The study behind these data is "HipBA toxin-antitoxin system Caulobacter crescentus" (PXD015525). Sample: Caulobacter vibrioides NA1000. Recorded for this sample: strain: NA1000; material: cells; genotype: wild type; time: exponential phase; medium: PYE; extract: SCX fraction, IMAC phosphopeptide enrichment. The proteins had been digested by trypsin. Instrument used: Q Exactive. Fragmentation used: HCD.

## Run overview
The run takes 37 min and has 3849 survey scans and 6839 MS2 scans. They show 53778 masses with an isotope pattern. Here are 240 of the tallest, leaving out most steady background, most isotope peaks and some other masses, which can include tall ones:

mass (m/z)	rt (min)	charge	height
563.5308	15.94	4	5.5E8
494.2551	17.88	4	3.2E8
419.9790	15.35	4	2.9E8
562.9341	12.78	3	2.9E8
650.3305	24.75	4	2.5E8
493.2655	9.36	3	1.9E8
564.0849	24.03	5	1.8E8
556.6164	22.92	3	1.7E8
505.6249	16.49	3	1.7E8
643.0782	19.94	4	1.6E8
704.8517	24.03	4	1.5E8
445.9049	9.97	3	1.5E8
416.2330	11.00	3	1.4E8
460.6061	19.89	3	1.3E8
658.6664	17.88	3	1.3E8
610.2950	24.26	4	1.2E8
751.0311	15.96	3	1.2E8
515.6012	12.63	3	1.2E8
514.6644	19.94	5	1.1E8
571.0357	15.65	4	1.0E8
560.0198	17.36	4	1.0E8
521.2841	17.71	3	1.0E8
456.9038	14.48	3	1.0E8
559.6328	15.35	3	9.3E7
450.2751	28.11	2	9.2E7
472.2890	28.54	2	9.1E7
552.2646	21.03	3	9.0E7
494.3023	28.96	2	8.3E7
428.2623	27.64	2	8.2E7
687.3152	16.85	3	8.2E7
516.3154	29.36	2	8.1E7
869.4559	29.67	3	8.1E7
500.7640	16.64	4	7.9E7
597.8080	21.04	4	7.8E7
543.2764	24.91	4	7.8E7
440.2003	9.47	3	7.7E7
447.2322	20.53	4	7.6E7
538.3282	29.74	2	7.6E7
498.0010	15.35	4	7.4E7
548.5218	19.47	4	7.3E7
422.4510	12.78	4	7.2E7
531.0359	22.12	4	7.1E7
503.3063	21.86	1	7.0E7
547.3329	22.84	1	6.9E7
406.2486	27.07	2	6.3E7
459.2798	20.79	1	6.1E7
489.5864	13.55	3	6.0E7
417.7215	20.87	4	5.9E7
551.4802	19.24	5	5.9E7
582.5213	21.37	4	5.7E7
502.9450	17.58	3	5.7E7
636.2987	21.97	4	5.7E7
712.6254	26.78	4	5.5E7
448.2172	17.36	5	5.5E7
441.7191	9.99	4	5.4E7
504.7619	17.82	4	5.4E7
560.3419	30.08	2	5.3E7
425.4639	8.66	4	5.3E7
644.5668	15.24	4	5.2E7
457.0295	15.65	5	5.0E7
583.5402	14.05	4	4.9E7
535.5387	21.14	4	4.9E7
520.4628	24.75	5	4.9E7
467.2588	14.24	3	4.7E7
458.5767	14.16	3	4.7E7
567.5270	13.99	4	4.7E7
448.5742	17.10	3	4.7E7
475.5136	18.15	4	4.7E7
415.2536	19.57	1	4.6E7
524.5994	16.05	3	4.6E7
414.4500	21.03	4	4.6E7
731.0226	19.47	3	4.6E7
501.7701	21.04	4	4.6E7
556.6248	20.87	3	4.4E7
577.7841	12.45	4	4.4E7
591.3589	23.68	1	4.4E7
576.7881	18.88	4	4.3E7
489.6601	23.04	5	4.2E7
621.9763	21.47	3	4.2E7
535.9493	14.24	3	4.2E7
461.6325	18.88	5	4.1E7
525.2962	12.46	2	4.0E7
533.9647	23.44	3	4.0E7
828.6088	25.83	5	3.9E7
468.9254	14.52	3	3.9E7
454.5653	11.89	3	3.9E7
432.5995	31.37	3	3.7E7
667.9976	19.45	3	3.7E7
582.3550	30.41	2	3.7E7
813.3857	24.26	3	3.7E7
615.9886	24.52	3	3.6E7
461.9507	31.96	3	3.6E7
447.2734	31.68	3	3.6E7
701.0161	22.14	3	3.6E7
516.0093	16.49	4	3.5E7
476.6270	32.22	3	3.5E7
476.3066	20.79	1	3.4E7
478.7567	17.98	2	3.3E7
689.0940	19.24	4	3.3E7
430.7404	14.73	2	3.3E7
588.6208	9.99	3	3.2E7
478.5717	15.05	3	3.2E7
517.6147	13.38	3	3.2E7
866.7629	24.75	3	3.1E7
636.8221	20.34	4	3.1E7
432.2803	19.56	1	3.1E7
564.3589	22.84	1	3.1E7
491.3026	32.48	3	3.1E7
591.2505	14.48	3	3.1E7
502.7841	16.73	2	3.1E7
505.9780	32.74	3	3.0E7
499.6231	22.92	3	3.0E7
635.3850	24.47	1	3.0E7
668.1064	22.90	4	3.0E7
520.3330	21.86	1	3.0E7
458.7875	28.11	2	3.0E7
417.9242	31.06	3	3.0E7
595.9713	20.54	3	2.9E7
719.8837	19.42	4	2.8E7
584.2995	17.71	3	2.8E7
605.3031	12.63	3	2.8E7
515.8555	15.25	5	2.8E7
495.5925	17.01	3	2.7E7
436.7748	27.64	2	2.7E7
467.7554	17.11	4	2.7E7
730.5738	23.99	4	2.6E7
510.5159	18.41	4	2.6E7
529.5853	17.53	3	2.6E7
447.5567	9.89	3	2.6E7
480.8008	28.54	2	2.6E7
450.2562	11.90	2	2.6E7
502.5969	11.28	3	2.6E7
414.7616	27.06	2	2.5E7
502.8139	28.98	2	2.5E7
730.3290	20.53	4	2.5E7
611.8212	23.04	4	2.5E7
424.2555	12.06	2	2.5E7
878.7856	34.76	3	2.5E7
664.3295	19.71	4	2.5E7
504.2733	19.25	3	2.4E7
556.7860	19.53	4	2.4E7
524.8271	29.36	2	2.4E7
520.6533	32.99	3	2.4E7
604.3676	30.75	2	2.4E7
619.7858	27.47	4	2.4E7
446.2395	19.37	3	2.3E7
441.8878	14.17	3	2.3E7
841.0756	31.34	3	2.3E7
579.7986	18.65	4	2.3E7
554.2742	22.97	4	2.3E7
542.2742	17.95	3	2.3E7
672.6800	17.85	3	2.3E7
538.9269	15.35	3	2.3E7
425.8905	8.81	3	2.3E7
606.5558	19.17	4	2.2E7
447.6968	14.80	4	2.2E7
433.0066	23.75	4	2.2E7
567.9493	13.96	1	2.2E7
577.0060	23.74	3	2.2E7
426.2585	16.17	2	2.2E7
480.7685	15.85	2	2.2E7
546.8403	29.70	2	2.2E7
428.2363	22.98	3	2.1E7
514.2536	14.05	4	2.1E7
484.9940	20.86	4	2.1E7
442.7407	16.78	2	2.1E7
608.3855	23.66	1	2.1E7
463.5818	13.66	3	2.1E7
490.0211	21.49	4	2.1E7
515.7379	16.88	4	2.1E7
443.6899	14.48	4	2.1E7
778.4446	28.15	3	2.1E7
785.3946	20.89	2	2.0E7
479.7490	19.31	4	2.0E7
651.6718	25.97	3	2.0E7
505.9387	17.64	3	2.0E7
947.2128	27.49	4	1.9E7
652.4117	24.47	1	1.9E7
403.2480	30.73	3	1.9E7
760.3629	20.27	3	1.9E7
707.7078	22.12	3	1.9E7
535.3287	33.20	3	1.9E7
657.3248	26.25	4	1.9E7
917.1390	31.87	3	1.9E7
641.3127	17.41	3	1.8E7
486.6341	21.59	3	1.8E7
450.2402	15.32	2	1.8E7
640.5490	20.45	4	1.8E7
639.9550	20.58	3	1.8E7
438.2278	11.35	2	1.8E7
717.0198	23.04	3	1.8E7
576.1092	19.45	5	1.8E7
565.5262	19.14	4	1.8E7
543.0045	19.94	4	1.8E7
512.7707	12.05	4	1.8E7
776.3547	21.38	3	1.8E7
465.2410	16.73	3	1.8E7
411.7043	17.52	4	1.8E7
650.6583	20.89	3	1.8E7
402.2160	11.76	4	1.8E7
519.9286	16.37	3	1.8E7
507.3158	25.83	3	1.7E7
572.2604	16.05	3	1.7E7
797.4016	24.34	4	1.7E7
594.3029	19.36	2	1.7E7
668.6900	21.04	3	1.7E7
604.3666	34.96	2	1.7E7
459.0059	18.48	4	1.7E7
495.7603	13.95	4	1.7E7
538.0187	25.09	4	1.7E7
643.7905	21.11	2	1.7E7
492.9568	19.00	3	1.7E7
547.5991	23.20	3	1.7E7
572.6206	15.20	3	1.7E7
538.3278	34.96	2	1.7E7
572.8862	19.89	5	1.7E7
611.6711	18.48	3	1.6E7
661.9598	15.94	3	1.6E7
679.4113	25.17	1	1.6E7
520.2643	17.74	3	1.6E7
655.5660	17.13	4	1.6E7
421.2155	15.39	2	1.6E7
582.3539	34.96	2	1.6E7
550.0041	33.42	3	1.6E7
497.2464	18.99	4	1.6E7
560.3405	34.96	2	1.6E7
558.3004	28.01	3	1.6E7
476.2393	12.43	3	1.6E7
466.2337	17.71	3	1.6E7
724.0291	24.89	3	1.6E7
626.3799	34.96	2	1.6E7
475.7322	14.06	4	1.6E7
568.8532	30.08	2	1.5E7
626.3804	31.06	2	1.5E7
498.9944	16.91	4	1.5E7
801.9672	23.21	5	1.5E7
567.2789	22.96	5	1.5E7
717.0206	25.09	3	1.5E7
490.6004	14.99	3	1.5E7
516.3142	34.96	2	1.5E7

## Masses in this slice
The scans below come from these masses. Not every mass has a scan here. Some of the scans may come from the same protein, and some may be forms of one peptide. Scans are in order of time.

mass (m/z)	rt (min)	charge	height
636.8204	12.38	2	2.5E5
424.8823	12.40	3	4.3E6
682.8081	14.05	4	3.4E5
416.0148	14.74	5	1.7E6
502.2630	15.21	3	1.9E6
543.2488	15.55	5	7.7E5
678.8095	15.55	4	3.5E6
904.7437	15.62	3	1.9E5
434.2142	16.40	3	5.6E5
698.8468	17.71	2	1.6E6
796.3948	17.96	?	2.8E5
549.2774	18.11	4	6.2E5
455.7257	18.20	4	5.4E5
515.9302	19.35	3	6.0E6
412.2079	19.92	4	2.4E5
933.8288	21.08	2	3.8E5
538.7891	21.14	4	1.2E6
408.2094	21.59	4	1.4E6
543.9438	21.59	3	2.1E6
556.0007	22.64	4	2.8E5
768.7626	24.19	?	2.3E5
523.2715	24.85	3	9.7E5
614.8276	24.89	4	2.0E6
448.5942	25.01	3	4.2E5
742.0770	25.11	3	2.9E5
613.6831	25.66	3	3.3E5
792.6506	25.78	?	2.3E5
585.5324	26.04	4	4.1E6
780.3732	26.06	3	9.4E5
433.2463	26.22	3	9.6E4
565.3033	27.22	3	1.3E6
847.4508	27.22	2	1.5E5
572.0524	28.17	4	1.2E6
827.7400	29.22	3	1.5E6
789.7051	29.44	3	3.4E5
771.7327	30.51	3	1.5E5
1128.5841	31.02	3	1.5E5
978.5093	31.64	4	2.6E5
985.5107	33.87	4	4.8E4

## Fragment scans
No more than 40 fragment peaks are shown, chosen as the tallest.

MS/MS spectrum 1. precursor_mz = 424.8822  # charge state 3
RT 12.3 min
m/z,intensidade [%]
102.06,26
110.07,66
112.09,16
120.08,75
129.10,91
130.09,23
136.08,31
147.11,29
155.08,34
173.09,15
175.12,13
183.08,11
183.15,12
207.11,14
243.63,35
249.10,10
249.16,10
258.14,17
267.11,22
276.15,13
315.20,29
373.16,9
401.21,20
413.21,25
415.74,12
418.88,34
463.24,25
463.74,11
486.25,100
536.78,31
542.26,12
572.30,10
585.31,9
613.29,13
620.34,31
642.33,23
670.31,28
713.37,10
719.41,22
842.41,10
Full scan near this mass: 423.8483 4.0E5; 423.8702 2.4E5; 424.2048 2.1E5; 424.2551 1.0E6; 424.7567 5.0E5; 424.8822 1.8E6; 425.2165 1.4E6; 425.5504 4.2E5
Peak identities: 147.11 is y1 +K; 276.15 is y2 +E; 413.21 is y3 +H; 207.11 is y3²⁺; 542.26 is y4 +E; 613.29 is y5 +A; 670.31 is y6 +G; 463.24 is y8²⁺ +RV; 536.78 is y9²⁺ +F; 572.30 is y10²⁺ +A; 129.10 is y1-H2O; 130.09 is y1-NH3; 258.14 is y2-H2O; 183.08 is b2-H2O; 486.25 is b4-H2O; 243.63 is b4-H2O²⁺; 585.31 is b5-H2O; 642.33 is b6-H2O; 713.37 is b7-H2O; 842.41 is b8-H2O; 102.06 is a1; 173.09 is a2; 418.88 is precursor-H2O³⁺; 249.10 is internal EH-H2O; 267.11 is internal EH; 110.07 is imm(H); 112.09 is imm(R-NH3); 120.08 is imm(F)
Assignment: EAFRVGAEHEK
Estimated confidence: high, 99%

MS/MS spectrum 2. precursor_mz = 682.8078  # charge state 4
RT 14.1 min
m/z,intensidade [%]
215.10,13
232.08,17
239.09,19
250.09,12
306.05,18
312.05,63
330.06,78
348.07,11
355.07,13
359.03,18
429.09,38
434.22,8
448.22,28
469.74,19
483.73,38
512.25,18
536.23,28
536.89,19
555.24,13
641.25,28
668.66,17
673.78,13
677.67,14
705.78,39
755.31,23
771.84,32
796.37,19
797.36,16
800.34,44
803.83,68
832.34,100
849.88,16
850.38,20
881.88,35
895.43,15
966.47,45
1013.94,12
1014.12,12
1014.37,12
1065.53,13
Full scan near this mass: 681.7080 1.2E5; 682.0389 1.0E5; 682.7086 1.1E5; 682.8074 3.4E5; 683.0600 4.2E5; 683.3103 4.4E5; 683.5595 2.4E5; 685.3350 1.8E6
Peak identities: 641.25 is y10²⁺; 705.78 is y11²⁺ +E; 755.31 is y12²⁺ +V; 803.83 is y13²⁺ +P; 536.23 is y13³⁺; 832.34 is y14²⁺ +G; 881.88 is y15²⁺ +V; 895.43 is b9; 448.22 is b9²⁺; 966.47 is b10 +A; 483.73 is b10²⁺; 1065.53 is b11 +V; 673.78 is y11-CH4SO²⁺; 771.84 is y13-CH4SO²⁺; 800.34 is y14-CH4SO²⁺; 849.88 is y15-CH4SO²⁺; 215.10 is internal DV; 850.38 is y15-CH4SO²⁺ iso1
Assignment: AAHKGESDVAVGPVEGDEDREEM(+15.99)ER
Estimated confidence: fairly high, 90%

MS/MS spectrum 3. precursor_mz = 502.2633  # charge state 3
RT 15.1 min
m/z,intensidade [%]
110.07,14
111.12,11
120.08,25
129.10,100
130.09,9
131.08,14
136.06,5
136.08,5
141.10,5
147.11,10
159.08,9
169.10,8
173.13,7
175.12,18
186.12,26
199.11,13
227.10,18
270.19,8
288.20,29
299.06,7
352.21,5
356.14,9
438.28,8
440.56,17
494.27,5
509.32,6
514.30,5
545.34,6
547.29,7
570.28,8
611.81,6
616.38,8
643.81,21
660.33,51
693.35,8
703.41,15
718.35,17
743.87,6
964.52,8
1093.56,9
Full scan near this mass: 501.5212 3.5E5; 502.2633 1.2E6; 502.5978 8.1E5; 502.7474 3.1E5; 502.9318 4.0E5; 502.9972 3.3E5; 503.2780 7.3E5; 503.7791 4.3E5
Peak identities: 147.11 is y1 +K; 545.34 is y4 +ERL; 616.38 is y5 +A; 703.41 is y6 +S; 352.21 is y6²⁺; 964.52 is y9 +GGF; 1093.56 is y10 +E; 547.29 is y10²⁺; 611.81 is y11²⁺ +E; 660.33 is y12²⁺ +P; 440.56 is y12³⁺; 186.12 is b2 +GK; 129.10 is y1-H2O; 130.09 is y1-NH3; 169.10 is b2-NH3; 356.14 is internal PEE; 120.08 is imm(F)
Assignment: GKPEEGGFSAERLK
Estimated confidence: high, 99%

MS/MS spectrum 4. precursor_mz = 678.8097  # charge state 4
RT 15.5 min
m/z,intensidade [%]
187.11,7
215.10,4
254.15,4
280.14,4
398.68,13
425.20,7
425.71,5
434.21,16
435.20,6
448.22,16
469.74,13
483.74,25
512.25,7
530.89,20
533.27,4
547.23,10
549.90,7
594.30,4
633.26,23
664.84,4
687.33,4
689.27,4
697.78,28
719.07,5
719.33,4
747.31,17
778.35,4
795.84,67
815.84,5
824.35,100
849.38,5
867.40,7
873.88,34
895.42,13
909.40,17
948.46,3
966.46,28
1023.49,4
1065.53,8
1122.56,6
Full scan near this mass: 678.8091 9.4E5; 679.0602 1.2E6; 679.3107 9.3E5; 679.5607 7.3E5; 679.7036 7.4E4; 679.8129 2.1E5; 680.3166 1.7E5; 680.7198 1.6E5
Compared with scan 2, the neutral mass is about 15.99 Da lighter. Shared peaks include that scan's b9, b9²⁺, b10, b10²⁺ and b11. Moved by the same mass, divided by the ion's charge: scan 2's y10²⁺ to 633.26, y11²⁺ to 697.78, y12²⁺ to 747.31, y13²⁺ to 795.84, y13³⁺ to 530.89.
Peak identities: 435.20 is y3 +MER; 425.20 is y6²⁺ +REE; 547.23 is y8²⁺ +ED; 633.26 is y10²⁺ +GD; 697.78 is y11²⁺ +E; 747.31 is y12²⁺ +V; 795.84 is y13²⁺ +P; 530.89 is y13³⁺; 824.35 is y14²⁺ +G; 549.90 is y14³⁺; 873.88 is y15²⁺ +V; 909.40 is y16²⁺ +A; 280.14 is b3 +AAH; 594.30 is b6 +KGE; 398.68 is b8²⁺ +SD; 895.42 is b9 +V; 448.22 is b9²⁺; 966.46 is b10 +A; 483.74 is b10²⁺; 1065.53 is b11 +V; 533.27 is b11²⁺; 1122.56 is b12 +G; 815.84 is y14-NH3²⁺; 778.35 is b8-H2O; 948.46 is b10-H2O; 187.11 is internal DV-CO; 215.10 is internal DV; 254.15 is internal VGP
Assignment: AAHKGESDVAVGPVEGDEDREEMER
Estimated confidence: high, 99%

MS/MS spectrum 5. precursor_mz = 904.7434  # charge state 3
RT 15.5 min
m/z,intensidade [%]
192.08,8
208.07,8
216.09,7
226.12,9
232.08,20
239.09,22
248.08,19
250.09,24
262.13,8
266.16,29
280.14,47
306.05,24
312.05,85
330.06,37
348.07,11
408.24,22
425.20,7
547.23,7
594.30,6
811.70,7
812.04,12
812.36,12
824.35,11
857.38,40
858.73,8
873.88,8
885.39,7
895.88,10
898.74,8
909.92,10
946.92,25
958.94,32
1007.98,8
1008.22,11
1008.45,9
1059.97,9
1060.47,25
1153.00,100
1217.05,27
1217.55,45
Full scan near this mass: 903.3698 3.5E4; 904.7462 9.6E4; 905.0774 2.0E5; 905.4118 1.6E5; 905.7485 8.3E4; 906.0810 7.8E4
The same neutral mass as scan 4, at another charge and at about the same time. Shared peaks include that scan's b3, b6, y6²⁺, y8²⁺, y14²⁺ and y15²⁺.
Peak identities: 425.20 is y6²⁺; 547.23 is y8²⁺ +ED; 824.35 is y14²⁺; 873.88 is y15²⁺ +V; 958.94 is y17²⁺ +VA; 1059.97 is y19²⁺ +SD; 1153.00 is y21²⁺ +GE; 1217.05 is y22²⁺ +K; 811.70 is y22³⁺; 857.38 is y23³⁺ +H; 280.14 is b3 +AAH; 408.24 is b4 +K; 594.30 is b6 +GE; 262.13 is b3-H2O; 898.74 is precursor-H2O³⁺; 812.04 is y22³⁺ iso1; 1217.55 is y22²⁺ iso1
Assignment: AAHKGESDVAVGPVEGDEDREEMER
Estimated confidence: fairly high, 90%

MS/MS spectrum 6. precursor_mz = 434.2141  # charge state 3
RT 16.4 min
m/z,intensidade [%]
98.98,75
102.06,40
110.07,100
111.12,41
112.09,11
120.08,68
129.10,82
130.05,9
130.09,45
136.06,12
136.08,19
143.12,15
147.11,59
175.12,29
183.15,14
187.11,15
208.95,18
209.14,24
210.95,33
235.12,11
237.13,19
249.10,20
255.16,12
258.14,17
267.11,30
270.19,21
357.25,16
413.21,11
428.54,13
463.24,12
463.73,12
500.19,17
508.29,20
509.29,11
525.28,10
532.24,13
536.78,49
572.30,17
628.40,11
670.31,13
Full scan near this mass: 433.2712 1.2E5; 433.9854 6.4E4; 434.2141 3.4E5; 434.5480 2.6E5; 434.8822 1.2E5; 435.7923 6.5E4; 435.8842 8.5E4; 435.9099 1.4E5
Against scan 1, the neutral mass is about 28.00 Da heavier. Recurring here: that scan's y1, y3, y6, y8²⁺, y9²⁺ and y10²⁺.
Peak identities: 147.11 is y1 +K; 413.21 is y3 +HE; 670.31 is y6 +GAE; 463.24 is y8²⁺ +RV; 536.78 is y9²⁺ +F; 572.30 is y10²⁺ +A; 129.10 is y1-H2O; 130.09 is y1-NH3; 258.14 is y2-H2O; 130.05 is a1; 249.10 is internal EH-H2O; 267.11 is internal EH; 102.06 is imm(E); 110.07 is imm(H); 112.09 is imm(R-NH3); 120.08 is imm(F)
Assignment: (+27.99)-EAFRVGAEHEK
Estimated confidence: medium, 80%
Could also be: anything else, very low, 20%

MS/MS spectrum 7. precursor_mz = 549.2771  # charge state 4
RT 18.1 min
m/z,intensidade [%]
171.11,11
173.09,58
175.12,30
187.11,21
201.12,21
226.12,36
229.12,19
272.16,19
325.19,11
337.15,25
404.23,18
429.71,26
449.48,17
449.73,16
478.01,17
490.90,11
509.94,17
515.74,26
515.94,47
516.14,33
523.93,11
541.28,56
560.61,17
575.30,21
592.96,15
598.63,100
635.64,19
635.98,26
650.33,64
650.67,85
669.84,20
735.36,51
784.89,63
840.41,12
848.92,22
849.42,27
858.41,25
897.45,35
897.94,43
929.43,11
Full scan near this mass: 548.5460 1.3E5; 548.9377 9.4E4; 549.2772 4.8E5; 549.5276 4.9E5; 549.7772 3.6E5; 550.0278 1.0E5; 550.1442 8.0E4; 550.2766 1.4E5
Peak identities: 175.12 is y1 +R; 404.23 is y4 +GAT; 541.28 is y5 +H; 929.43 is y9; 669.84 is y13²⁺; 735.36 is y14²⁺ +M; 784.89 is y15²⁺ +V; 848.92 is y16²⁺ +Q; 897.45 is y17²⁺ +P; 598.63 is y17³⁺; 173.09 is b2 +TA; 840.41 is y16-NH3²⁺; 171.11 is internal AV; 201.12 is internal VE-CO; 226.12 is internal PQ; 229.12 is internal VE; 325.19 is internal PQV; 849.42 is y16²⁺ iso1; 897.94 is y17²⁺ iso1
Assignment: TAVEPQVMGRPVMAADHGATR
Estimated confidence: high, 99%

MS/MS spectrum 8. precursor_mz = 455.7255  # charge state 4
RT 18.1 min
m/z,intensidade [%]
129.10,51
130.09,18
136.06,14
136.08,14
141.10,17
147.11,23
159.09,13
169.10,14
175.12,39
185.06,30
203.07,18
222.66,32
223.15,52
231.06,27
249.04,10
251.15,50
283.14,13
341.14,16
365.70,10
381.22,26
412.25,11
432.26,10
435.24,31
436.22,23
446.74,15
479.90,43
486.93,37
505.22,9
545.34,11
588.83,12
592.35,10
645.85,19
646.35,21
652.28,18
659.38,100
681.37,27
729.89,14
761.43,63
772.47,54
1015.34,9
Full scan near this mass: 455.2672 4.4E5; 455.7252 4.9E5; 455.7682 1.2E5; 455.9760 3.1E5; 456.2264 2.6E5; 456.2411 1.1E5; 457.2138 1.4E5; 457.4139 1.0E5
Peak identities: 175.12 is y1 +R; 435.24 is y3 +PY; 761.43 is y6 +PTK; 381.22 is y6²⁺; 588.83 is y9²⁺ +WTK; 645.85 is y10²⁺ +N; 681.37 is y11²⁺ +A; 729.89 is y12²⁺ +P; 486.93 is y12³⁺; 231.06 is b2 +DD; 203.07 is a2; 283.14 is internal PAN; 136.08 is imm(Y); 159.09 is imm(W); 646.35 is y10²⁺ iso1
Assignment: DDMPANWTKPTKPYR
Estimated confidence: high, 99%

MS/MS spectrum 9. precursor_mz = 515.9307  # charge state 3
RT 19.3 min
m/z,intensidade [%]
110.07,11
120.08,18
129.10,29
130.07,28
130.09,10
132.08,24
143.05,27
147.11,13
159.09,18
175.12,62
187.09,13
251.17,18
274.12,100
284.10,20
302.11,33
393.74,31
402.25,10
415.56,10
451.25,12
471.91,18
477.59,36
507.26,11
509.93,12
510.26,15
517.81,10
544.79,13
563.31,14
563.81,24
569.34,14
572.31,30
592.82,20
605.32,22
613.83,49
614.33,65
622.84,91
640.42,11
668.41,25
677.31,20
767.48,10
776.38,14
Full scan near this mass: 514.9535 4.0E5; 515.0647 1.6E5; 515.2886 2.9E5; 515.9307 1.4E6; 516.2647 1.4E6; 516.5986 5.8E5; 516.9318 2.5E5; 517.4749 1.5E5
Peak identities: 175.12 is y1 +R; 251.17 is y4²⁺ +GLR; 393.74 is y6²⁺ +RE; 451.25 is y7²⁺ +D; 572.31 is y9²⁺ +LE; 622.84 is y10²⁺ +T; 415.56 is y10³⁺; 477.59 is y11³⁺ +W; 302.11 is b2 +DW; 507.26 is y8-NH3²⁺; 563.31 is y9-H2O²⁺; 563.81 is y9-NH3²⁺; 613.83 is y10-H2O²⁺; 614.33 is y10-NH3²⁺; 284.10 is b2-H2O; 274.12 is a2; 509.93 is precursor-H2O³⁺; 159.09 is imm(W); 510.26 is precursor-H2O³⁺ iso1
Assignment: DWTLEDREGLRR
Estimated confidence: high, 99%

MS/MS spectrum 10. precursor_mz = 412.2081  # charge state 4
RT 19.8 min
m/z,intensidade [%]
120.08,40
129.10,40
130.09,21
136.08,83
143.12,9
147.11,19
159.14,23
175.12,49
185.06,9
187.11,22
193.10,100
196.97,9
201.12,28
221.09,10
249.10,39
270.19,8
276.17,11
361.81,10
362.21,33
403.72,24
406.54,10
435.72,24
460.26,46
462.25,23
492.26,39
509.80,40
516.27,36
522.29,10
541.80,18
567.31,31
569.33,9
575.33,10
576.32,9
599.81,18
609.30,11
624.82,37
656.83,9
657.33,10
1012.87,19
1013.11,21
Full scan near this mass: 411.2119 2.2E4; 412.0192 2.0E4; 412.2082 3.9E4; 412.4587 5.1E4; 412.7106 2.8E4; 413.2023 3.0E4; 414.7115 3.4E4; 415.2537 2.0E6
Peak identities: 175.12 is y1 +R; 362.21 is y6²⁺; 435.72 is y7²⁺ +M(+15.99); 492.26 is y8²⁺ +I; 541.80 is y9²⁺ +V; 656.83 is y11²⁺ +DD; 221.09 is b2 +GY; 403.72 is y7-CH4SO²⁺; 460.26 is y8-CH4SO²⁺; 509.80 is y9-CH4SO²⁺; 624.82 is y11-CH4SO²⁺; 193.10 is a2; 136.08 is imm(Y); 657.33 is y11²⁺ iso1
Assignment: GYIDDVIM(+15.99)PHGTRR
Estimated confidence: high, 99%

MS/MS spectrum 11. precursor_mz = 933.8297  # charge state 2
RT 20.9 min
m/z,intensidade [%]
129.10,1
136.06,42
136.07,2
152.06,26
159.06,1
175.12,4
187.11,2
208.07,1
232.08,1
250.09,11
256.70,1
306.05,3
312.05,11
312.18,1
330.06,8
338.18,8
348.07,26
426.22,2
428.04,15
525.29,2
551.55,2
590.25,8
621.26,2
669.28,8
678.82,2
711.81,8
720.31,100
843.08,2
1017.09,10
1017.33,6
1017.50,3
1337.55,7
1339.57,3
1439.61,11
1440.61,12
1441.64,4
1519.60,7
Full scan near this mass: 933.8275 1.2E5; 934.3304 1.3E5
Peak identities: none made
Assignment: no reliable match

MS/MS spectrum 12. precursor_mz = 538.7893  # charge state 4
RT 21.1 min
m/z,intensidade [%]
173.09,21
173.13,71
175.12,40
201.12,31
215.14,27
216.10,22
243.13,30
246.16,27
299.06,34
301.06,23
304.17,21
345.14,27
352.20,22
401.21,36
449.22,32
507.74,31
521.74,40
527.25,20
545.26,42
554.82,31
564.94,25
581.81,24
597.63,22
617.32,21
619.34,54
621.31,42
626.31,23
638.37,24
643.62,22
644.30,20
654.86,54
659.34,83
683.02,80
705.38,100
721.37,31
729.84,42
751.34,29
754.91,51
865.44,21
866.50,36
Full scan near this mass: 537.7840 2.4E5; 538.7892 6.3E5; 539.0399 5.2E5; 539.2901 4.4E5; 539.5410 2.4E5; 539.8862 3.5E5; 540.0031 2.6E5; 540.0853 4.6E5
Peak identities: 866.50 is y9; 554.82 is y11²⁺ +EL; 619.34 is y12²⁺ +E; 654.86 is y13²⁺ +A; 705.38 is y14²⁺ +T; 754.91 is y15²⁺ +V; 201.12 is b2 +TV; 545.26 is b5 +TNE; 527.25 is b5-H2O; 626.31 is b6-H2O; 173.13 is a2; 345.14 is internal TNE
Assignment: TVTNEVVTAEELGGARVHAAK
Estimated confidence: fairly high, 90%

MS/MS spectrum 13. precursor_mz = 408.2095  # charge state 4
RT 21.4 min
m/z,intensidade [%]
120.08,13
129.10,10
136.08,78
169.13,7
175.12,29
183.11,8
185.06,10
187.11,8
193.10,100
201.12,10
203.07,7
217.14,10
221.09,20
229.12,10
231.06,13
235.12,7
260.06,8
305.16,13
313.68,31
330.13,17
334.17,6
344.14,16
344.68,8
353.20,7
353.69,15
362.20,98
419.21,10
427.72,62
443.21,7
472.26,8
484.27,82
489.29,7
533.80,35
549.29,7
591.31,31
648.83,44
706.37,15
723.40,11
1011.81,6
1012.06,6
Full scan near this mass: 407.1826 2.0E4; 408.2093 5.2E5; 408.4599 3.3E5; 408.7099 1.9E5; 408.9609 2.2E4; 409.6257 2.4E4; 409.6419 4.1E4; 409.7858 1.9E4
Against scan 10, this peptide measures about 15.99 Da lighter. Shared peaks include scan 10's b2, y1 and y6²⁺. Moved by the same mass, divided by the ion's charge: that scan's y7²⁺ to 427.72, y8²⁺ to 484.27, y9²⁺ to 533.80, y11²⁺ to 648.83.
Peak identities: 175.12 is y1 +R; 489.29 is y4 +GTR; 313.68 is y5²⁺ +H; 723.40 is y6 +P; 362.20 is y6²⁺; 427.72 is y7²⁺ +M; 484.27 is y8²⁺ +I; 533.80 is y9²⁺ +V; 591.31 is y10²⁺ +D; 648.83 is y11²⁺ +D; 221.09 is b2 +GY; 334.17 is b3 +I; 472.26 is y4-NH3; 305.16 is y5-NH3²⁺; 706.37 is y6-NH3; 353.20 is y6-H2O²⁺; 353.69 is y6-NH3²⁺; 419.21 is y7-NH3²⁺; 193.10 is a2; 201.12 is internal ID-CO; 203.07 is internal DD-CO; 229.12 is internal ID; 231.06 is internal DD; 235.12 is internal PH; 330.13 is internal DDV; 344.14 is internal IDD; 443.21 is internal IDDV; 549.29 is internal PHGTR; 136.08 is imm(Y)
Assignment: GYIDDVIMPHGTRR
Estimated confidence: high, 99%

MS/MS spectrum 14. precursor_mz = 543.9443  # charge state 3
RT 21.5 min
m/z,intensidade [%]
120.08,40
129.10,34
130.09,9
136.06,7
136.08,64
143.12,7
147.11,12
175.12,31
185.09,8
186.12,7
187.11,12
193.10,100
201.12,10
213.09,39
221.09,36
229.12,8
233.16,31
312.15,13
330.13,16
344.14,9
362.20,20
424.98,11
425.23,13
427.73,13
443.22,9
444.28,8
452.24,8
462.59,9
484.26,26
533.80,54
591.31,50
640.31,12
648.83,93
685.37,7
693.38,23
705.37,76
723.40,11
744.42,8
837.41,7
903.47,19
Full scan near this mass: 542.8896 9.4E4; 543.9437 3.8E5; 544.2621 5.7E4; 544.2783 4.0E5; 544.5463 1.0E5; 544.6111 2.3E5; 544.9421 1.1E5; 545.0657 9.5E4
The same neutral mass as scan 13, in a different charge state and at about the same time. Shared peaks include scan 13's y1, y6, y6²⁺, y7²⁺, y8²⁺, y9²⁺, y10²⁺ and y11²⁺.
Peak identities: 175.12 is y1 +R; 723.40 is y6; 362.20 is y6²⁺; 427.73 is y7²⁺ +M; 484.26 is y8²⁺ +I; 533.80 is y9²⁺ +V; 591.31 is y10²⁺ +D; 648.83 is y11²⁺ +D; 705.37 is y12²⁺ +I; 221.09 is b2 +GY; 837.41 is y7-NH3; 640.31 is y11-NH3²⁺; 193.10 is a2; 201.12 is internal ID-CO; 229.12 is internal ID; 330.13 is internal DDV; 344.14 is internal IDD; 443.22 is internal IDDV; 136.08 is imm(Y)
Assignment: GYIDDVIMPHGTRR
Estimated confidence: high, 99%

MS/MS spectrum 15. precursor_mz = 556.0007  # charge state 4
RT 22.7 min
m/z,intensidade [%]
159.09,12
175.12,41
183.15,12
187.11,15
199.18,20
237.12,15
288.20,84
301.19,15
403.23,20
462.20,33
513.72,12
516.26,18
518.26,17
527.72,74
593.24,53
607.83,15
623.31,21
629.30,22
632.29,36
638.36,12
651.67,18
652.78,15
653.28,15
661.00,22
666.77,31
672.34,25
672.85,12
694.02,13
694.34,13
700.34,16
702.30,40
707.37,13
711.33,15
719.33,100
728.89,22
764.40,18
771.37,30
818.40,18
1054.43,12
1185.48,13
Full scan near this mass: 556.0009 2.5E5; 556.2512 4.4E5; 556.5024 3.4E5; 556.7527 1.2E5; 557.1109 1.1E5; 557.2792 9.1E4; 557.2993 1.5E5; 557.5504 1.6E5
Peak identities: 175.12 is y1 +R; 288.20 is y2 +L; 403.23 is y3 +D; 518.26 is y4 +D; 632.29 is y5 +N; 719.33 is y6 +S; 818.40 is y7 +V; 462.20 is b8²⁺; 1054.43 is b9 +M; 527.72 is b9²⁺; 1185.48 is b10 +M; 593.24 is b10²⁺; 666.77 is b11²⁺ +F; 702.30 is b12²⁺ +A; 237.12 is a2; 187.11 is internal VS
Assignment: TYHATHPDMMFAVSNDDLR
Estimated confidence: high, 99%

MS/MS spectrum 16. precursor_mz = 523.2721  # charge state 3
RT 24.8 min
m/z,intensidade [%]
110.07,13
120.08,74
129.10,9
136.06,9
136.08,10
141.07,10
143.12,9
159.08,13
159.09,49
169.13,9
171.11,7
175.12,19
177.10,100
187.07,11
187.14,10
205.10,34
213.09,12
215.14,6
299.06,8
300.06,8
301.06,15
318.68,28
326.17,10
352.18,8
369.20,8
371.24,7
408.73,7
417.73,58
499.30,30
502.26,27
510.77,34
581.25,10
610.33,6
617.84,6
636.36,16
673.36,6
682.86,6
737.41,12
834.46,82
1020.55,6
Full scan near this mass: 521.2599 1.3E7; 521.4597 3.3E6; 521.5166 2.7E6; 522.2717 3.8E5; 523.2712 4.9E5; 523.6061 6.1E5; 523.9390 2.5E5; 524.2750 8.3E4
Peak identities: 175.12 is y1 +R; 371.24 is y3 +PV; 499.30 is y5 +GA; 636.36 is y6 +H; 318.68 is y6²⁺; 737.41 is y7 +T; 369.20 is y7²⁺; 834.46 is y8 +P; 417.73 is y8²⁺; 1020.55 is y9 +W; 510.77 is y9²⁺; 617.84 is y11²⁺ +TL; 205.10 is b2 +GF; 408.73 is y8-H2O²⁺; 502.26 is y9-NH3²⁺; 673.36 is y12-H2O²⁺; 177.10 is a2; 187.14 is internal TL-CO; 215.14 is internal TL; 110.07 is imm(H); 120.08 is imm(F); 159.09 is imm(W)
Assignment: GFETLWPTHGAPVR
Estimated confidence: high, 99%

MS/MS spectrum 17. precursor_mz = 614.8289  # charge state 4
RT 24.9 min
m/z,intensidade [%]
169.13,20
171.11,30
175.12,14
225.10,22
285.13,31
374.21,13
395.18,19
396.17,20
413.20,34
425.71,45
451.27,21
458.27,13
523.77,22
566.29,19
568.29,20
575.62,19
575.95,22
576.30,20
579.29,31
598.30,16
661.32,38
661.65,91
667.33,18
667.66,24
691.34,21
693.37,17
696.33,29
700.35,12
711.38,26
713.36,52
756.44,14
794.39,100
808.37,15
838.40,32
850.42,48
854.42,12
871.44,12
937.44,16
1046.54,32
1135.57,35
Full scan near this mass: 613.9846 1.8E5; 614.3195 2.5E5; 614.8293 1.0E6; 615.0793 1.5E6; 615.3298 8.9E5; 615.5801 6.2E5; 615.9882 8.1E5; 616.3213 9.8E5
Peak identities: none made
Assignment: unassigned

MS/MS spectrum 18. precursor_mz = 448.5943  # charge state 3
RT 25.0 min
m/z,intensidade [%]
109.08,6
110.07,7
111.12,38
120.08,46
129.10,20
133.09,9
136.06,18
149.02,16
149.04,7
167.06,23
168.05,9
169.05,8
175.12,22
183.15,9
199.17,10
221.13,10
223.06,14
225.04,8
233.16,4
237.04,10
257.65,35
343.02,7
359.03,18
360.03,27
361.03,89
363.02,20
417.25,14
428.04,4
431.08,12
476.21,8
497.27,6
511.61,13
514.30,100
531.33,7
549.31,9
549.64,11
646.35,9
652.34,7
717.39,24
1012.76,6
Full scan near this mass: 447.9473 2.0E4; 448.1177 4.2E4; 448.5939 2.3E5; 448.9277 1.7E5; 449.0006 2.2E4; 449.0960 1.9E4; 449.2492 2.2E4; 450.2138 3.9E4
Peak identities: 175.12 is y1 +R; 417.25 is y3 +LE; 514.30 is y4 +P; 257.65 is y4²⁺; 531.33 is b5; 646.35 is b6 +D; 717.39 is b7 +A; 497.27 is y4-NH3; 120.08 is imm(F)
Assignment: KLAFADAIPLER
Estimated confidence: high, 99%

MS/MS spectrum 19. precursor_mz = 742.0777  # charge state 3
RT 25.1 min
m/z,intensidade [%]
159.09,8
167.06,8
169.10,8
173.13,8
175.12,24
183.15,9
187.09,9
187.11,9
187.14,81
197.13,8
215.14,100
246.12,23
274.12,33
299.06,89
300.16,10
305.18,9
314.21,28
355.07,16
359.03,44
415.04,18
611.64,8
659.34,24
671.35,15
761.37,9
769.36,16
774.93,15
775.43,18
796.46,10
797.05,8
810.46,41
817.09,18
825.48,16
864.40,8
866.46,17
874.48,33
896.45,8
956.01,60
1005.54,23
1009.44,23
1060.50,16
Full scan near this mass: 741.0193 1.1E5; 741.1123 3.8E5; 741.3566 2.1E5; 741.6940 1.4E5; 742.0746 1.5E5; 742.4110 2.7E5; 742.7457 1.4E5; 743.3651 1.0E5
Peak identities: 305.18 is y3 +SAK; 825.48 is y8; 774.93 is y14²⁺; 810.46 is y15²⁺ +A; 874.48 is y16²⁺ +Q; 956.01 is y17²⁺ +Y; 1005.54 is y18²⁺ +V; 215.14 is b2 +TL; 314.21 is b3 +V; 197.13 is b2-H2O; 659.34 is b6-NH3; 187.14 is a2; 169.10 is internal VS-H2O; 187.11 is internal VS
Assignment: TLVYQALERPPMPPVQVSAK
Estimated confidence: fairly high, 90%

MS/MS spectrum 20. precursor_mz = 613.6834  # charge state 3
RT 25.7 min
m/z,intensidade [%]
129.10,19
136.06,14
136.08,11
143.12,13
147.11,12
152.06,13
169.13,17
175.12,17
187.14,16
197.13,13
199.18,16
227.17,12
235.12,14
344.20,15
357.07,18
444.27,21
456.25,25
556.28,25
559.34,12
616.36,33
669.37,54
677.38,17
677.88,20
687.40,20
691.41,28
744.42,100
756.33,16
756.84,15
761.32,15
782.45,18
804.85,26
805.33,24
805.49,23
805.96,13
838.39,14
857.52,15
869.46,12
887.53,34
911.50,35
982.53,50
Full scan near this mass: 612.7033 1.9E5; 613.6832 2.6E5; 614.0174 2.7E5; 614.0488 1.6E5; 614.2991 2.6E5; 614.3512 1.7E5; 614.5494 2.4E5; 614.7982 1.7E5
Peak identities: 147.11 is y1 +K; 559.34 is y5; 616.36 is y6 +G; 687.40 is y7 +A; 744.42 is y8 +G; 556.28 is b5; 669.37 is b6 +I; 782.45 is b7 +L; 911.50 is b8 +E; 456.25 is b8²⁺; 982.53 is b9 +A; 129.10 is y1-H2O; 199.18 is internal IL-CO; 227.17 is internal IL
Assignment: AREAQILEALGAGPTTIK
Estimated confidence: high, 99%

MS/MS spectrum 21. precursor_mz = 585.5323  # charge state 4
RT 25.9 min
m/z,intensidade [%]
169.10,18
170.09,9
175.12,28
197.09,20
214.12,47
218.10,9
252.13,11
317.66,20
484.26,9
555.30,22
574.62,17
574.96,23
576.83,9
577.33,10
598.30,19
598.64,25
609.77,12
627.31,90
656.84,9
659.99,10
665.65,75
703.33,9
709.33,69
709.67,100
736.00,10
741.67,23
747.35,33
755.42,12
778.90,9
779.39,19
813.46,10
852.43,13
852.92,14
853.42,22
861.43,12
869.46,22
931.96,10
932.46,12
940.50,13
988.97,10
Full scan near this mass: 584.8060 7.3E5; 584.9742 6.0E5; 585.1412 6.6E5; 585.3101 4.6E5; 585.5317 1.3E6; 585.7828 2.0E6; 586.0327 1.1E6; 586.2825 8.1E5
Peak identities: 175.12 is y1 +R; 317.66 is y5²⁺; 861.43 is y14²⁺; 574.62 is y14³⁺; 598.30 is y15³⁺ +A; 627.31 is y16³⁺ +S; 665.65 is y17³⁺ +D; 709.33 is y18³⁺ +M; 747.35 is y19³⁺ +N; 214.12 is b2 +VN; 656.84 is y11-NH3²⁺; 778.90 is y13-H2O²⁺; 779.39 is y13-NH3²⁺; 852.43 is y14-H2O²⁺; 852.92 is y14-NH3²⁺; 931.96 is y16-NH3²⁺; 988.97 is y17-H2O²⁺; 197.09 is b2-NH3; 574.96 is y14³⁺ iso1; 598.64 is y15³⁺ iso1; 709.67 is y18³⁺ iso1; 853.42 is y14-NH3²⁺ iso1; 932.46 is y16-NH3²⁺ iso1
Assignment: VNMDSAFNMTRPVIEGMRDR
Estimated confidence: fairly high, 90%

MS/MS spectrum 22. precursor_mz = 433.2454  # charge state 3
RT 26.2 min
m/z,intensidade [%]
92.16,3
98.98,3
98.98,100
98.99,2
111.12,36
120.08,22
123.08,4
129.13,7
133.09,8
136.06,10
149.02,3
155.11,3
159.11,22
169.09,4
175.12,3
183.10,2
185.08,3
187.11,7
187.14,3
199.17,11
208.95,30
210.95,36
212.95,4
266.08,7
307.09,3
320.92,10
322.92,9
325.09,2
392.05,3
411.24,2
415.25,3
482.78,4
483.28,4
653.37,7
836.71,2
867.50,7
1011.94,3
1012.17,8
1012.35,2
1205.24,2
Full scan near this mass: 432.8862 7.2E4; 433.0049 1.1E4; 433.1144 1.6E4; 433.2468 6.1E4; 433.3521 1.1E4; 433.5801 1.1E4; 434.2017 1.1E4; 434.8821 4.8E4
Peak identities: 175.12 is y1 +R; 411.24 is y3 +HV; 653.37 is y5 +LE; 867.50 is y7 +TI; 482.78 is y8²⁺ +P; 187.11 is b2 +SV; 159.11 is a2; 120.08 is imm(F); 483.28 is y8²⁺ iso1
Assignment: SVFPTILEHVR
Estimated confidence: high, 98%

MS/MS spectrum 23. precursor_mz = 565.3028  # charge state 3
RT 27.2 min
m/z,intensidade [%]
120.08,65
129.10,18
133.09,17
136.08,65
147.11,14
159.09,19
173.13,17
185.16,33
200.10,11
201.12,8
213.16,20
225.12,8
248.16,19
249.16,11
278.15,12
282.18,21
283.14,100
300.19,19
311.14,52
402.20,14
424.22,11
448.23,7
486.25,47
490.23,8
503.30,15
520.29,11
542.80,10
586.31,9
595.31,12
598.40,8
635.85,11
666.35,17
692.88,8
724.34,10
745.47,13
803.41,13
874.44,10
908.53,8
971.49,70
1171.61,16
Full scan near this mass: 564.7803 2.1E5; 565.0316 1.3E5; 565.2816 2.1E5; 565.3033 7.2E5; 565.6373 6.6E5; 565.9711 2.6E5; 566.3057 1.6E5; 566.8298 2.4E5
Peak identities: 147.11 is y1 +K; 248.16 is y2 +T; 595.31 is y5 +AFE; 666.35 is y6 +A; 803.41 is y7 +H; 402.20 is y7²⁺; 874.44 is y8 +A; 971.49 is y9 +P; 486.25 is y9²⁺; 542.80 is y10²⁺ +L; 1171.61 is y11 +S; 586.31 is y11²⁺; 635.85 is y12²⁺ +V; 311.14 is b2 +FY; 424.22 is b3 +L; 129.10 is y1-H2O; 283.14 is a2; 173.13 is internal SL-CO; 185.16 is internal LV-CO; 201.12 is internal SL; 213.16 is internal LV; 282.18 is internal LPA; 300.19 is internal LVS; 448.23 is internal PAHAA; 120.08 is imm(F); 136.08 is imm(Y)
Assignment: FYLVSLPAHAAFETK
Estimated confidence: high, 99%

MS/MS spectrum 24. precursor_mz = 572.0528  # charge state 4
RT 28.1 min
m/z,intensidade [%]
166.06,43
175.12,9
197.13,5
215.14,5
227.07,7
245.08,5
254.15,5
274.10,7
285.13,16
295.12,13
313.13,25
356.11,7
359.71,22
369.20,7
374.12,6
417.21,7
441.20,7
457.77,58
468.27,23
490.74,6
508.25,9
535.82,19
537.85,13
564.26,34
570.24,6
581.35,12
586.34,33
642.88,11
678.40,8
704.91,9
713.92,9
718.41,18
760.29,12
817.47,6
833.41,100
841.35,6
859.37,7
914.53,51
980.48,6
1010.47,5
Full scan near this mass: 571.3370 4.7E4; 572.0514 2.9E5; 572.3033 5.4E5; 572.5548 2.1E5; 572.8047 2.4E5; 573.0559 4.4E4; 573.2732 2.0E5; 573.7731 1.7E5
Peak identities: 175.12 is y1 +R; 369.20 is y3 +HG; 468.27 is y4 +V; 581.35 is y5 +I; 718.41 is y6 +H; 359.71 is y6²⁺; 817.47 is y7 +V; 914.53 is y8 +P; 457.77 is y8²⁺; 535.82 is y10²⁺ +GV; 586.34 is y11²⁺ +T; 642.88 is y12²⁺ +L; 678.40 is y13²⁺ +A; 713.92 is y14²⁺ +A; 245.08 is b2 +ED; 374.12 is b3 +E; 760.29 is b7; 859.37 is b8 +V; 704.91 is y14-H2O²⁺; 227.07 is b2-H2O; 356.11 is b3-H2O; 570.24 is b5-H2O; 841.35 is b8-H2O; 197.13 is internal VP; 215.14 is internal IT; 254.15 is internal GVP; 274.10 is internal TDG
Assignment: EDEITDGVAALTGVPVHIVHGR
Estimated confidence: high, 99%

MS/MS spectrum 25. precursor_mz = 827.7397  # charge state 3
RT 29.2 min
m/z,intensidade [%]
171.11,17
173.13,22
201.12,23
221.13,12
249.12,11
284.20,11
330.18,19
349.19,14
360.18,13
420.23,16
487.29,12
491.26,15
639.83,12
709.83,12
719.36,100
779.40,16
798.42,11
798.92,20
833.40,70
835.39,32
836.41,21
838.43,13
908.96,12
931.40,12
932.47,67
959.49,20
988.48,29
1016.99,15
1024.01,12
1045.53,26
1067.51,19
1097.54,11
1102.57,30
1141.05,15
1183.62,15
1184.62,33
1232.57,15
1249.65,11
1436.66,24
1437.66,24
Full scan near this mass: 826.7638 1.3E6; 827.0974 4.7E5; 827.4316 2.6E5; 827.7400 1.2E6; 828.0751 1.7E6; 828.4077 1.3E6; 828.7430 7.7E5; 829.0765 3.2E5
Peak identities: 349.19 is y3 +MAK; 420.23 is y4 +A; 491.26 is y5 +A; 719.36 is y7 +PM; 360.18 is y7²⁺; 833.40 is y8 +N; 932.47 is y9 +V; 1102.57 is y11 +GI; 1249.65 is y12 +F; 988.48 is y20²⁺; 1016.99 is y21²⁺ +G; 1067.51 is y22²⁺ +T; 1141.05 is y23²⁺ +F; 201.12 is b2 +VT; 1232.57 is b13; 1436.66 is b15 +FG; 330.18 is b3-H2O; 836.41 is b9-H2O; 709.83 is b15-H2O²⁺; 173.13 is a2; 171.11 is internal GI; 221.13 is internal TF-CO; 249.12 is internal TF; 1437.66 is b15 iso1
Assignment: VTFTGPGGHSYGAFGIVNPMAAMAK
Estimated confidence: high, 99%

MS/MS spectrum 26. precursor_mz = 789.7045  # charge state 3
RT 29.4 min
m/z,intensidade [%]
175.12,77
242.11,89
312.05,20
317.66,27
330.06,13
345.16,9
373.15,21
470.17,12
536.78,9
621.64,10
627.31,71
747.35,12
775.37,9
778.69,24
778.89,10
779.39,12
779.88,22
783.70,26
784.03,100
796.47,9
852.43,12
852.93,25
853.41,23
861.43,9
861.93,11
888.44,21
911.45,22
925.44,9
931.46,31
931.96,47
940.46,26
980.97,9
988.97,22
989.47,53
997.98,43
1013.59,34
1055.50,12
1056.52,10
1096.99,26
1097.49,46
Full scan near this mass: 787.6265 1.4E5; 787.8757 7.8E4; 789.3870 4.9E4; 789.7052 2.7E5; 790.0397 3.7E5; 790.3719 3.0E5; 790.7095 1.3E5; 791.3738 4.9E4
Peak identities: 175.12 is y1 +R; 317.66 is y5²⁺; 536.78 is y9²⁺; 861.43 is y14²⁺; 940.46 is y16²⁺ +SA; 997.98 is y17²⁺ +D; 747.35 is y19³⁺ +NM; 242.11 is b2 +(+27.99)-VN; 373.15 is b3 +M; 1096.99 is b19²⁺; 778.89 is y13-H2O²⁺; 779.39 is y13-NH3²⁺; 852.43 is y14-H2O²⁺; 852.93 is y14-NH3²⁺; 888.44 is y15-NH3²⁺; 931.46 is y16-H2O²⁺; 931.96 is y16-NH3²⁺; 988.97 is y17-H2O²⁺; 989.47 is y17-NH3²⁺; 470.17 is b4-H2O; 345.16 is a3; 783.70 is precursor-H2O³⁺; 784.03 is precursor-NH3³⁺; 779.88 is y13-NH3²⁺ iso1; 861.93 is y14²⁺ iso1; 1097.49 is b19²⁺ iso1
Assignment: (+27.99)-VNMDSAFNMTRPVIEGMRDR
Estimated confidence: very low, 35%
Could also be: anything else, medium, 65%

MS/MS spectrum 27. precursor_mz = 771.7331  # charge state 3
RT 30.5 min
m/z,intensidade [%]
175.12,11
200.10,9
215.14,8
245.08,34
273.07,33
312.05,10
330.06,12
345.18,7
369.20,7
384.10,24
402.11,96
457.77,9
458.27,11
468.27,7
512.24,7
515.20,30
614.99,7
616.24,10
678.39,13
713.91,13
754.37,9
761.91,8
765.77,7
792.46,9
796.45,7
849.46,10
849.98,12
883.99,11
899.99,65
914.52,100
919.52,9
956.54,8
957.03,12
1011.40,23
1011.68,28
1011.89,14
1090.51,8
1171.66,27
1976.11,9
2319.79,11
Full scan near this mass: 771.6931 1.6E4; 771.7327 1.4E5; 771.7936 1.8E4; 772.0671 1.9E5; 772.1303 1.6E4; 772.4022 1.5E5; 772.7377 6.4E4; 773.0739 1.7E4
Against scan 24, the neutral mass is about 28.00 Da heavier. Shared peaks include scan 24's y1, y3, y4, y8, y8²⁺, y13²⁺ and y14²⁺. Shifted by that mass: that scan's b2 to 273.07, b3 to 402.11.
Peak identities: 175.12 is y1 +R; 369.20 is y3 +HG; 468.27 is y4 +V; 914.52 is y8; 457.77 is y8²⁺; 1171.66 is y11 +TGV; 678.39 is y13²⁺ +AL; 713.91 is y14²⁺ +A; 849.46 is y17²⁺ +DGV; 899.99 is y18²⁺ +T; 956.54 is y19²⁺ +I; 273.07 is b2 +(+27.99)-ED; 402.11 is b3 +E; 515.20 is b4 +I; 616.24 is b5 +T; 384.10 is b3-H2O; 1011.40 is b10-H2O; 245.08 is a2; 215.14 is internal IT; 458.27 is y8²⁺ iso1
Assignment: (+27.99)-EDEITDGVAALTGVPVHIVHGR
Estimated confidence: fairly high, 85%
Could also be: anything else, very low, 15%

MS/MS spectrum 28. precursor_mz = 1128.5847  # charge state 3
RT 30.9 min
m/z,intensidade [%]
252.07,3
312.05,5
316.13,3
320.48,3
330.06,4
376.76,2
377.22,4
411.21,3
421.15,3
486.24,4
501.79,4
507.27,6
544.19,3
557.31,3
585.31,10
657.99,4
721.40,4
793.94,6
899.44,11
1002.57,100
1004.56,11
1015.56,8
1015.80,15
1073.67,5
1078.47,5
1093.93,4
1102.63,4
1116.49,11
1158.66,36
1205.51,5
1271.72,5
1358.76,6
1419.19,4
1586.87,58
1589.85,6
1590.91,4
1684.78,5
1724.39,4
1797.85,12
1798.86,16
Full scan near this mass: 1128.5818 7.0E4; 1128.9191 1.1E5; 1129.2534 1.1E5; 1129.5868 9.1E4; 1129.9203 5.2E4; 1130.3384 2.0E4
Peak identities: 507.27 is y5; 721.40 is y7 +TI; 1002.57 is y10 +PAL; 501.79 is y10²⁺; 1158.66 is y12 +GV; 1358.76 is y14 +SL; 1586.87 is y16 +PM; 793.94 is y16²⁺; 1684.78 is b16; 1797.85 is b17 +I; 899.44 is b17²⁺; 585.31 is internal PMSLGV; 1798.86 is b17 iso1
Assignment: ALGYKPTYQASSTDSNIPMSLGVPALTIGAGFR
Estimated confidence: low, 60%
Could also be: anything else, low, 40%

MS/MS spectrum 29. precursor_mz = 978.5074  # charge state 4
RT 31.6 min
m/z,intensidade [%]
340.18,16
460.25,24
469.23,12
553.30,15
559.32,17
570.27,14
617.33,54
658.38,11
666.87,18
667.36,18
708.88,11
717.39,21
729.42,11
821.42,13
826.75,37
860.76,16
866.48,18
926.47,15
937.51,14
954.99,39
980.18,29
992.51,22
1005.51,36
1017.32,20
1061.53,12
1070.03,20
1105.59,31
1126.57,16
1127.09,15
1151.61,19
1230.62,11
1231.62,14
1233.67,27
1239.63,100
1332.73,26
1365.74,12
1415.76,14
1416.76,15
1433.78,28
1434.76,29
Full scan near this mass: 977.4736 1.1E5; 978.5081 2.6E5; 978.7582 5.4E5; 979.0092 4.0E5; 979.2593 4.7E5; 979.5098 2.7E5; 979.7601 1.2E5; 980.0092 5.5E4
Peak identities: 460.25 is y5; 559.32 is y6 +V; 658.38 is y7 +V; 729.42 is y8 +A; 866.48 is y9 +H; 937.51 is y10 +A; 1151.61 is y12 +DV; 1365.74 is y14 +TI; 926.47 is y19²⁺; 954.99 is y20²⁺ +G; 1005.51 is y21²⁺ +T; 1070.03 is y22²⁺ +E; 1126.57 is y23²⁺ +L; 1239.63 is y25²⁺ +PE; 826.75 is y25³⁺; 992.51 is b9; 1105.59 is b10 +L; 553.30 is b10²⁺; 1233.67 is b11 +Q; 617.33 is b11²⁺; 1332.73 is b12 +V; 666.87 is b12²⁺; 1433.78 is b13 +T; 717.39 is b13²⁺; 1061.53 is b30³⁺; 1230.62 is y25-H2O²⁺; 1415.76 is b13-H2O; 1416.76 is b13-NH3; 708.88 is b13-NH3²⁺; 340.18 is internal PEL; 469.23 is internal PELE; 570.27 is internal PELET
Assignment: PDLPAHFTLLQVTPELETGGAEQTTIDVAHAVVAQGGK
Estimated confidence: fairly high, 90%

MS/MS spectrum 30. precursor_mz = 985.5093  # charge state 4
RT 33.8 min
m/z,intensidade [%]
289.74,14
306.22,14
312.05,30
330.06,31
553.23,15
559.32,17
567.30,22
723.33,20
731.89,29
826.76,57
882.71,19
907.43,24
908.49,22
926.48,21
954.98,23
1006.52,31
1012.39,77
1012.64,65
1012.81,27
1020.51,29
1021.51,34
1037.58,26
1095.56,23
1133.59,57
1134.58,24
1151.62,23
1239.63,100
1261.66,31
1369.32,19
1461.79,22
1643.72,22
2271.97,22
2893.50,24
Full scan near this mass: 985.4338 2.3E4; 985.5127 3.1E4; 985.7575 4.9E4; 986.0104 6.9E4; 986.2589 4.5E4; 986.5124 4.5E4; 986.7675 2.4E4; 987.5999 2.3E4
Peak identities: none made
Assignment: not identified

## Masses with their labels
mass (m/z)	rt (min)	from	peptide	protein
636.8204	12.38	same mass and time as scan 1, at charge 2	EAFRVGAEHEK	Glutamate--cysteine ligase (A0A0H3CDJ0)
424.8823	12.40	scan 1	EAFRVGAEHEK	Glutamate--cysteine ligase (A0A0H3CDJ0)
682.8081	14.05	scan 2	AAHKGESDVAVGPVEGDEDREEM(+15.99)ER	spmY
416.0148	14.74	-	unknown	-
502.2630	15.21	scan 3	GKPEEGGFSAERLK	Beta-lactamase family protein (A0A0H3C8K6)
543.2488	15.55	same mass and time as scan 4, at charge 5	AAHKGESDVAVGPVEGDEDREEMER	spmY
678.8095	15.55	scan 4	AAHKGESDVAVGPVEGDEDREEMER	spmY
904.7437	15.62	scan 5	AAHKGESDVAVGPVEGDEDREEMER	spmY
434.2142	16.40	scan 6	(+27.99)-EAFRVGAEHEK (uncertain)	Glutamate--cysteine ligase (A0A0H3CDJ0), if the peptide is right
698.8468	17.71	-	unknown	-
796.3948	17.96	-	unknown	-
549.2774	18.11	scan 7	TAVEPQVMGRPVMAADHGATR	Glycosyltransferase (A0A0H3C8N1)
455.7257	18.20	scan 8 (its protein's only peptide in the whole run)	DDMPANWTKPTKPYR	Beta-lactamase, type II (A0A0H3C8I8) (rests on one peptide)
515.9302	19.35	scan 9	DWTLEDREGLRR	Glutamate--cysteine ligase (A0A0H3CDJ0)
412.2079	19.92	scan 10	GYIDDVIM(+15.99)PHGTRR	Propionyl-CoA carboxylase beta chain (A0A0H3CB02)
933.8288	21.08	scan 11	unknown	-
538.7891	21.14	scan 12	TVTNEVVTAEELGGARVHAAK	Propionyl-CoA carboxylase beta chain (A0A0H3CB02)
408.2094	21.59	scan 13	GYIDDVIMPHGTRR	Propionyl-CoA carboxylase beta chain (A0A0H3CB02)
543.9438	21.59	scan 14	GYIDDVIMPHGTRR	Propionyl-CoA carboxylase beta chain (A0A0H3CB02)
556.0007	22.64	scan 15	TYHATHPDMMFAVSNDDLR	kduI
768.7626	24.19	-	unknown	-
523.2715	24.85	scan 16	GFETLWPTHGAPVR	Hydroxyacylglutathione hydrolase (A0A0H3C530)
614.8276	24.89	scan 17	unknown	-
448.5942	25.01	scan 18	KLAFADAIPLER	kduI
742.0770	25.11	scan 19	TLVYQALERPPMPPVQVSAK	Beta-lactamase family protein (A0A0H3C8K6)
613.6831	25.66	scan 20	AREAQILEALGAGPTTIK	Hydroxyacylglutathione hydrolase (A0A0H3C530)
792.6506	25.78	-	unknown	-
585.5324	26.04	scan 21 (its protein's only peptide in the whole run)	VNMDSAFNMTRPVIEGMRDR	Acetoacetyl-CoA reductase (A0A0H3C629) (rests on one peptide)
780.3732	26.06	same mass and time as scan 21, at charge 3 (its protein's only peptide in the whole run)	VNMDSAFNMTRPVIEGMRDR	Acetoacetyl-CoA reductase (A0A0H3C629) (rests on one peptide)
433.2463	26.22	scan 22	SVFPTILEHVR	spmY
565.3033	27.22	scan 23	FYLVSLPAHAAFETK	kduI
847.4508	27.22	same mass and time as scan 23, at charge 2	FYLVSLPAHAAFETK	kduI
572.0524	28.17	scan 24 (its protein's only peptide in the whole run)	EDEITDGVAALTGVPVHIVHGR	Proline iminopeptidase (A0A0H3C8E6) (rests on one peptide)
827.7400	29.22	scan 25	VTFTGPGGHSYGAFGIVNPMAAMAK	Aminoacyl-histidine dipeptidase (A0A0H3CE08)
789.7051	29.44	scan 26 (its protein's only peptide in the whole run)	(+27.99)-VNMDSAFNMTRPVIEGMRDR (only a guess)	Acetoacetyl-CoA reductase (A0A0H3C629), if the peptide is right (rests on one peptide)
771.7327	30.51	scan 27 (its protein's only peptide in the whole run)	(+27.99)-EDEITDGVAALTGVPVHIVHGR	Proline iminopeptidase (A0A0H3C8E6) (rests on one peptide)
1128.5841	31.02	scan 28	ALGYKPTYQASSTDSNIPMSLGVPALTIGAGFR (uncertain)	Aminoacyl-histidine dipeptidase (A0A0H3CE08), if the peptide is right
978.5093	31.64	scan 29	PDLPAHFTLLQVTPELETGGAEQTTIDVAHAVVAQGGK	Glycosyltransferase (A0A0H3C8N1)
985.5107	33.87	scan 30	unknown	-

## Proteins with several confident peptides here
- Scans 1 and 9: 2 peptides of Glutamate--cysteine ligase (CCNA_03527, A0A0H3CDJ0). These scans cover residues 29-39 and 356-367 of its 453 residues. Scan 6 may belong here too.
- Scans 2, 4, 5 and 22: 2 peptides of Cell development regulator SpmY (spmY, A0A0H3C7R4). These scans cover residues 219-243 and 311-321 of its 361 residues.
- Scans 3 and 19: 2 peptides of Beta-lactamase family protein (CCNA_01638, A0A0H3C8K6). These scans cover residues 34-47 and 434-453 of its 462 residues.
- Scans 7 and 29: 2 peptides of Glycosyltransferase (CCNA_01104, A0A0H3C8N1). These scans cover residues 2-39 and 297-317 of its 390 residues.
- Scans 10, 12, 13 and 14: 2 peptides of Propionyl-CoA carboxylase beta chain (CCNA_02054, A0A0H3CB02). These scans cover residues 200-220 and 471-484 of its 510 residues.
- Scans 15, 18 and 23: 3 peptides of 4-deoxy-L-threo-5-hexosulose-uronate ketol-isomerase (kduI, B8H5V5). These scans cover residues 5-23 and 127-153 of its 279 residues.
- Scans 16 and 20: 2 peptides of Hydroxyacylglutathione hydrolase (CCNA_00971, A0A0H3C530). These scans cover residues 202-215 and 230-247 of its 297 residues.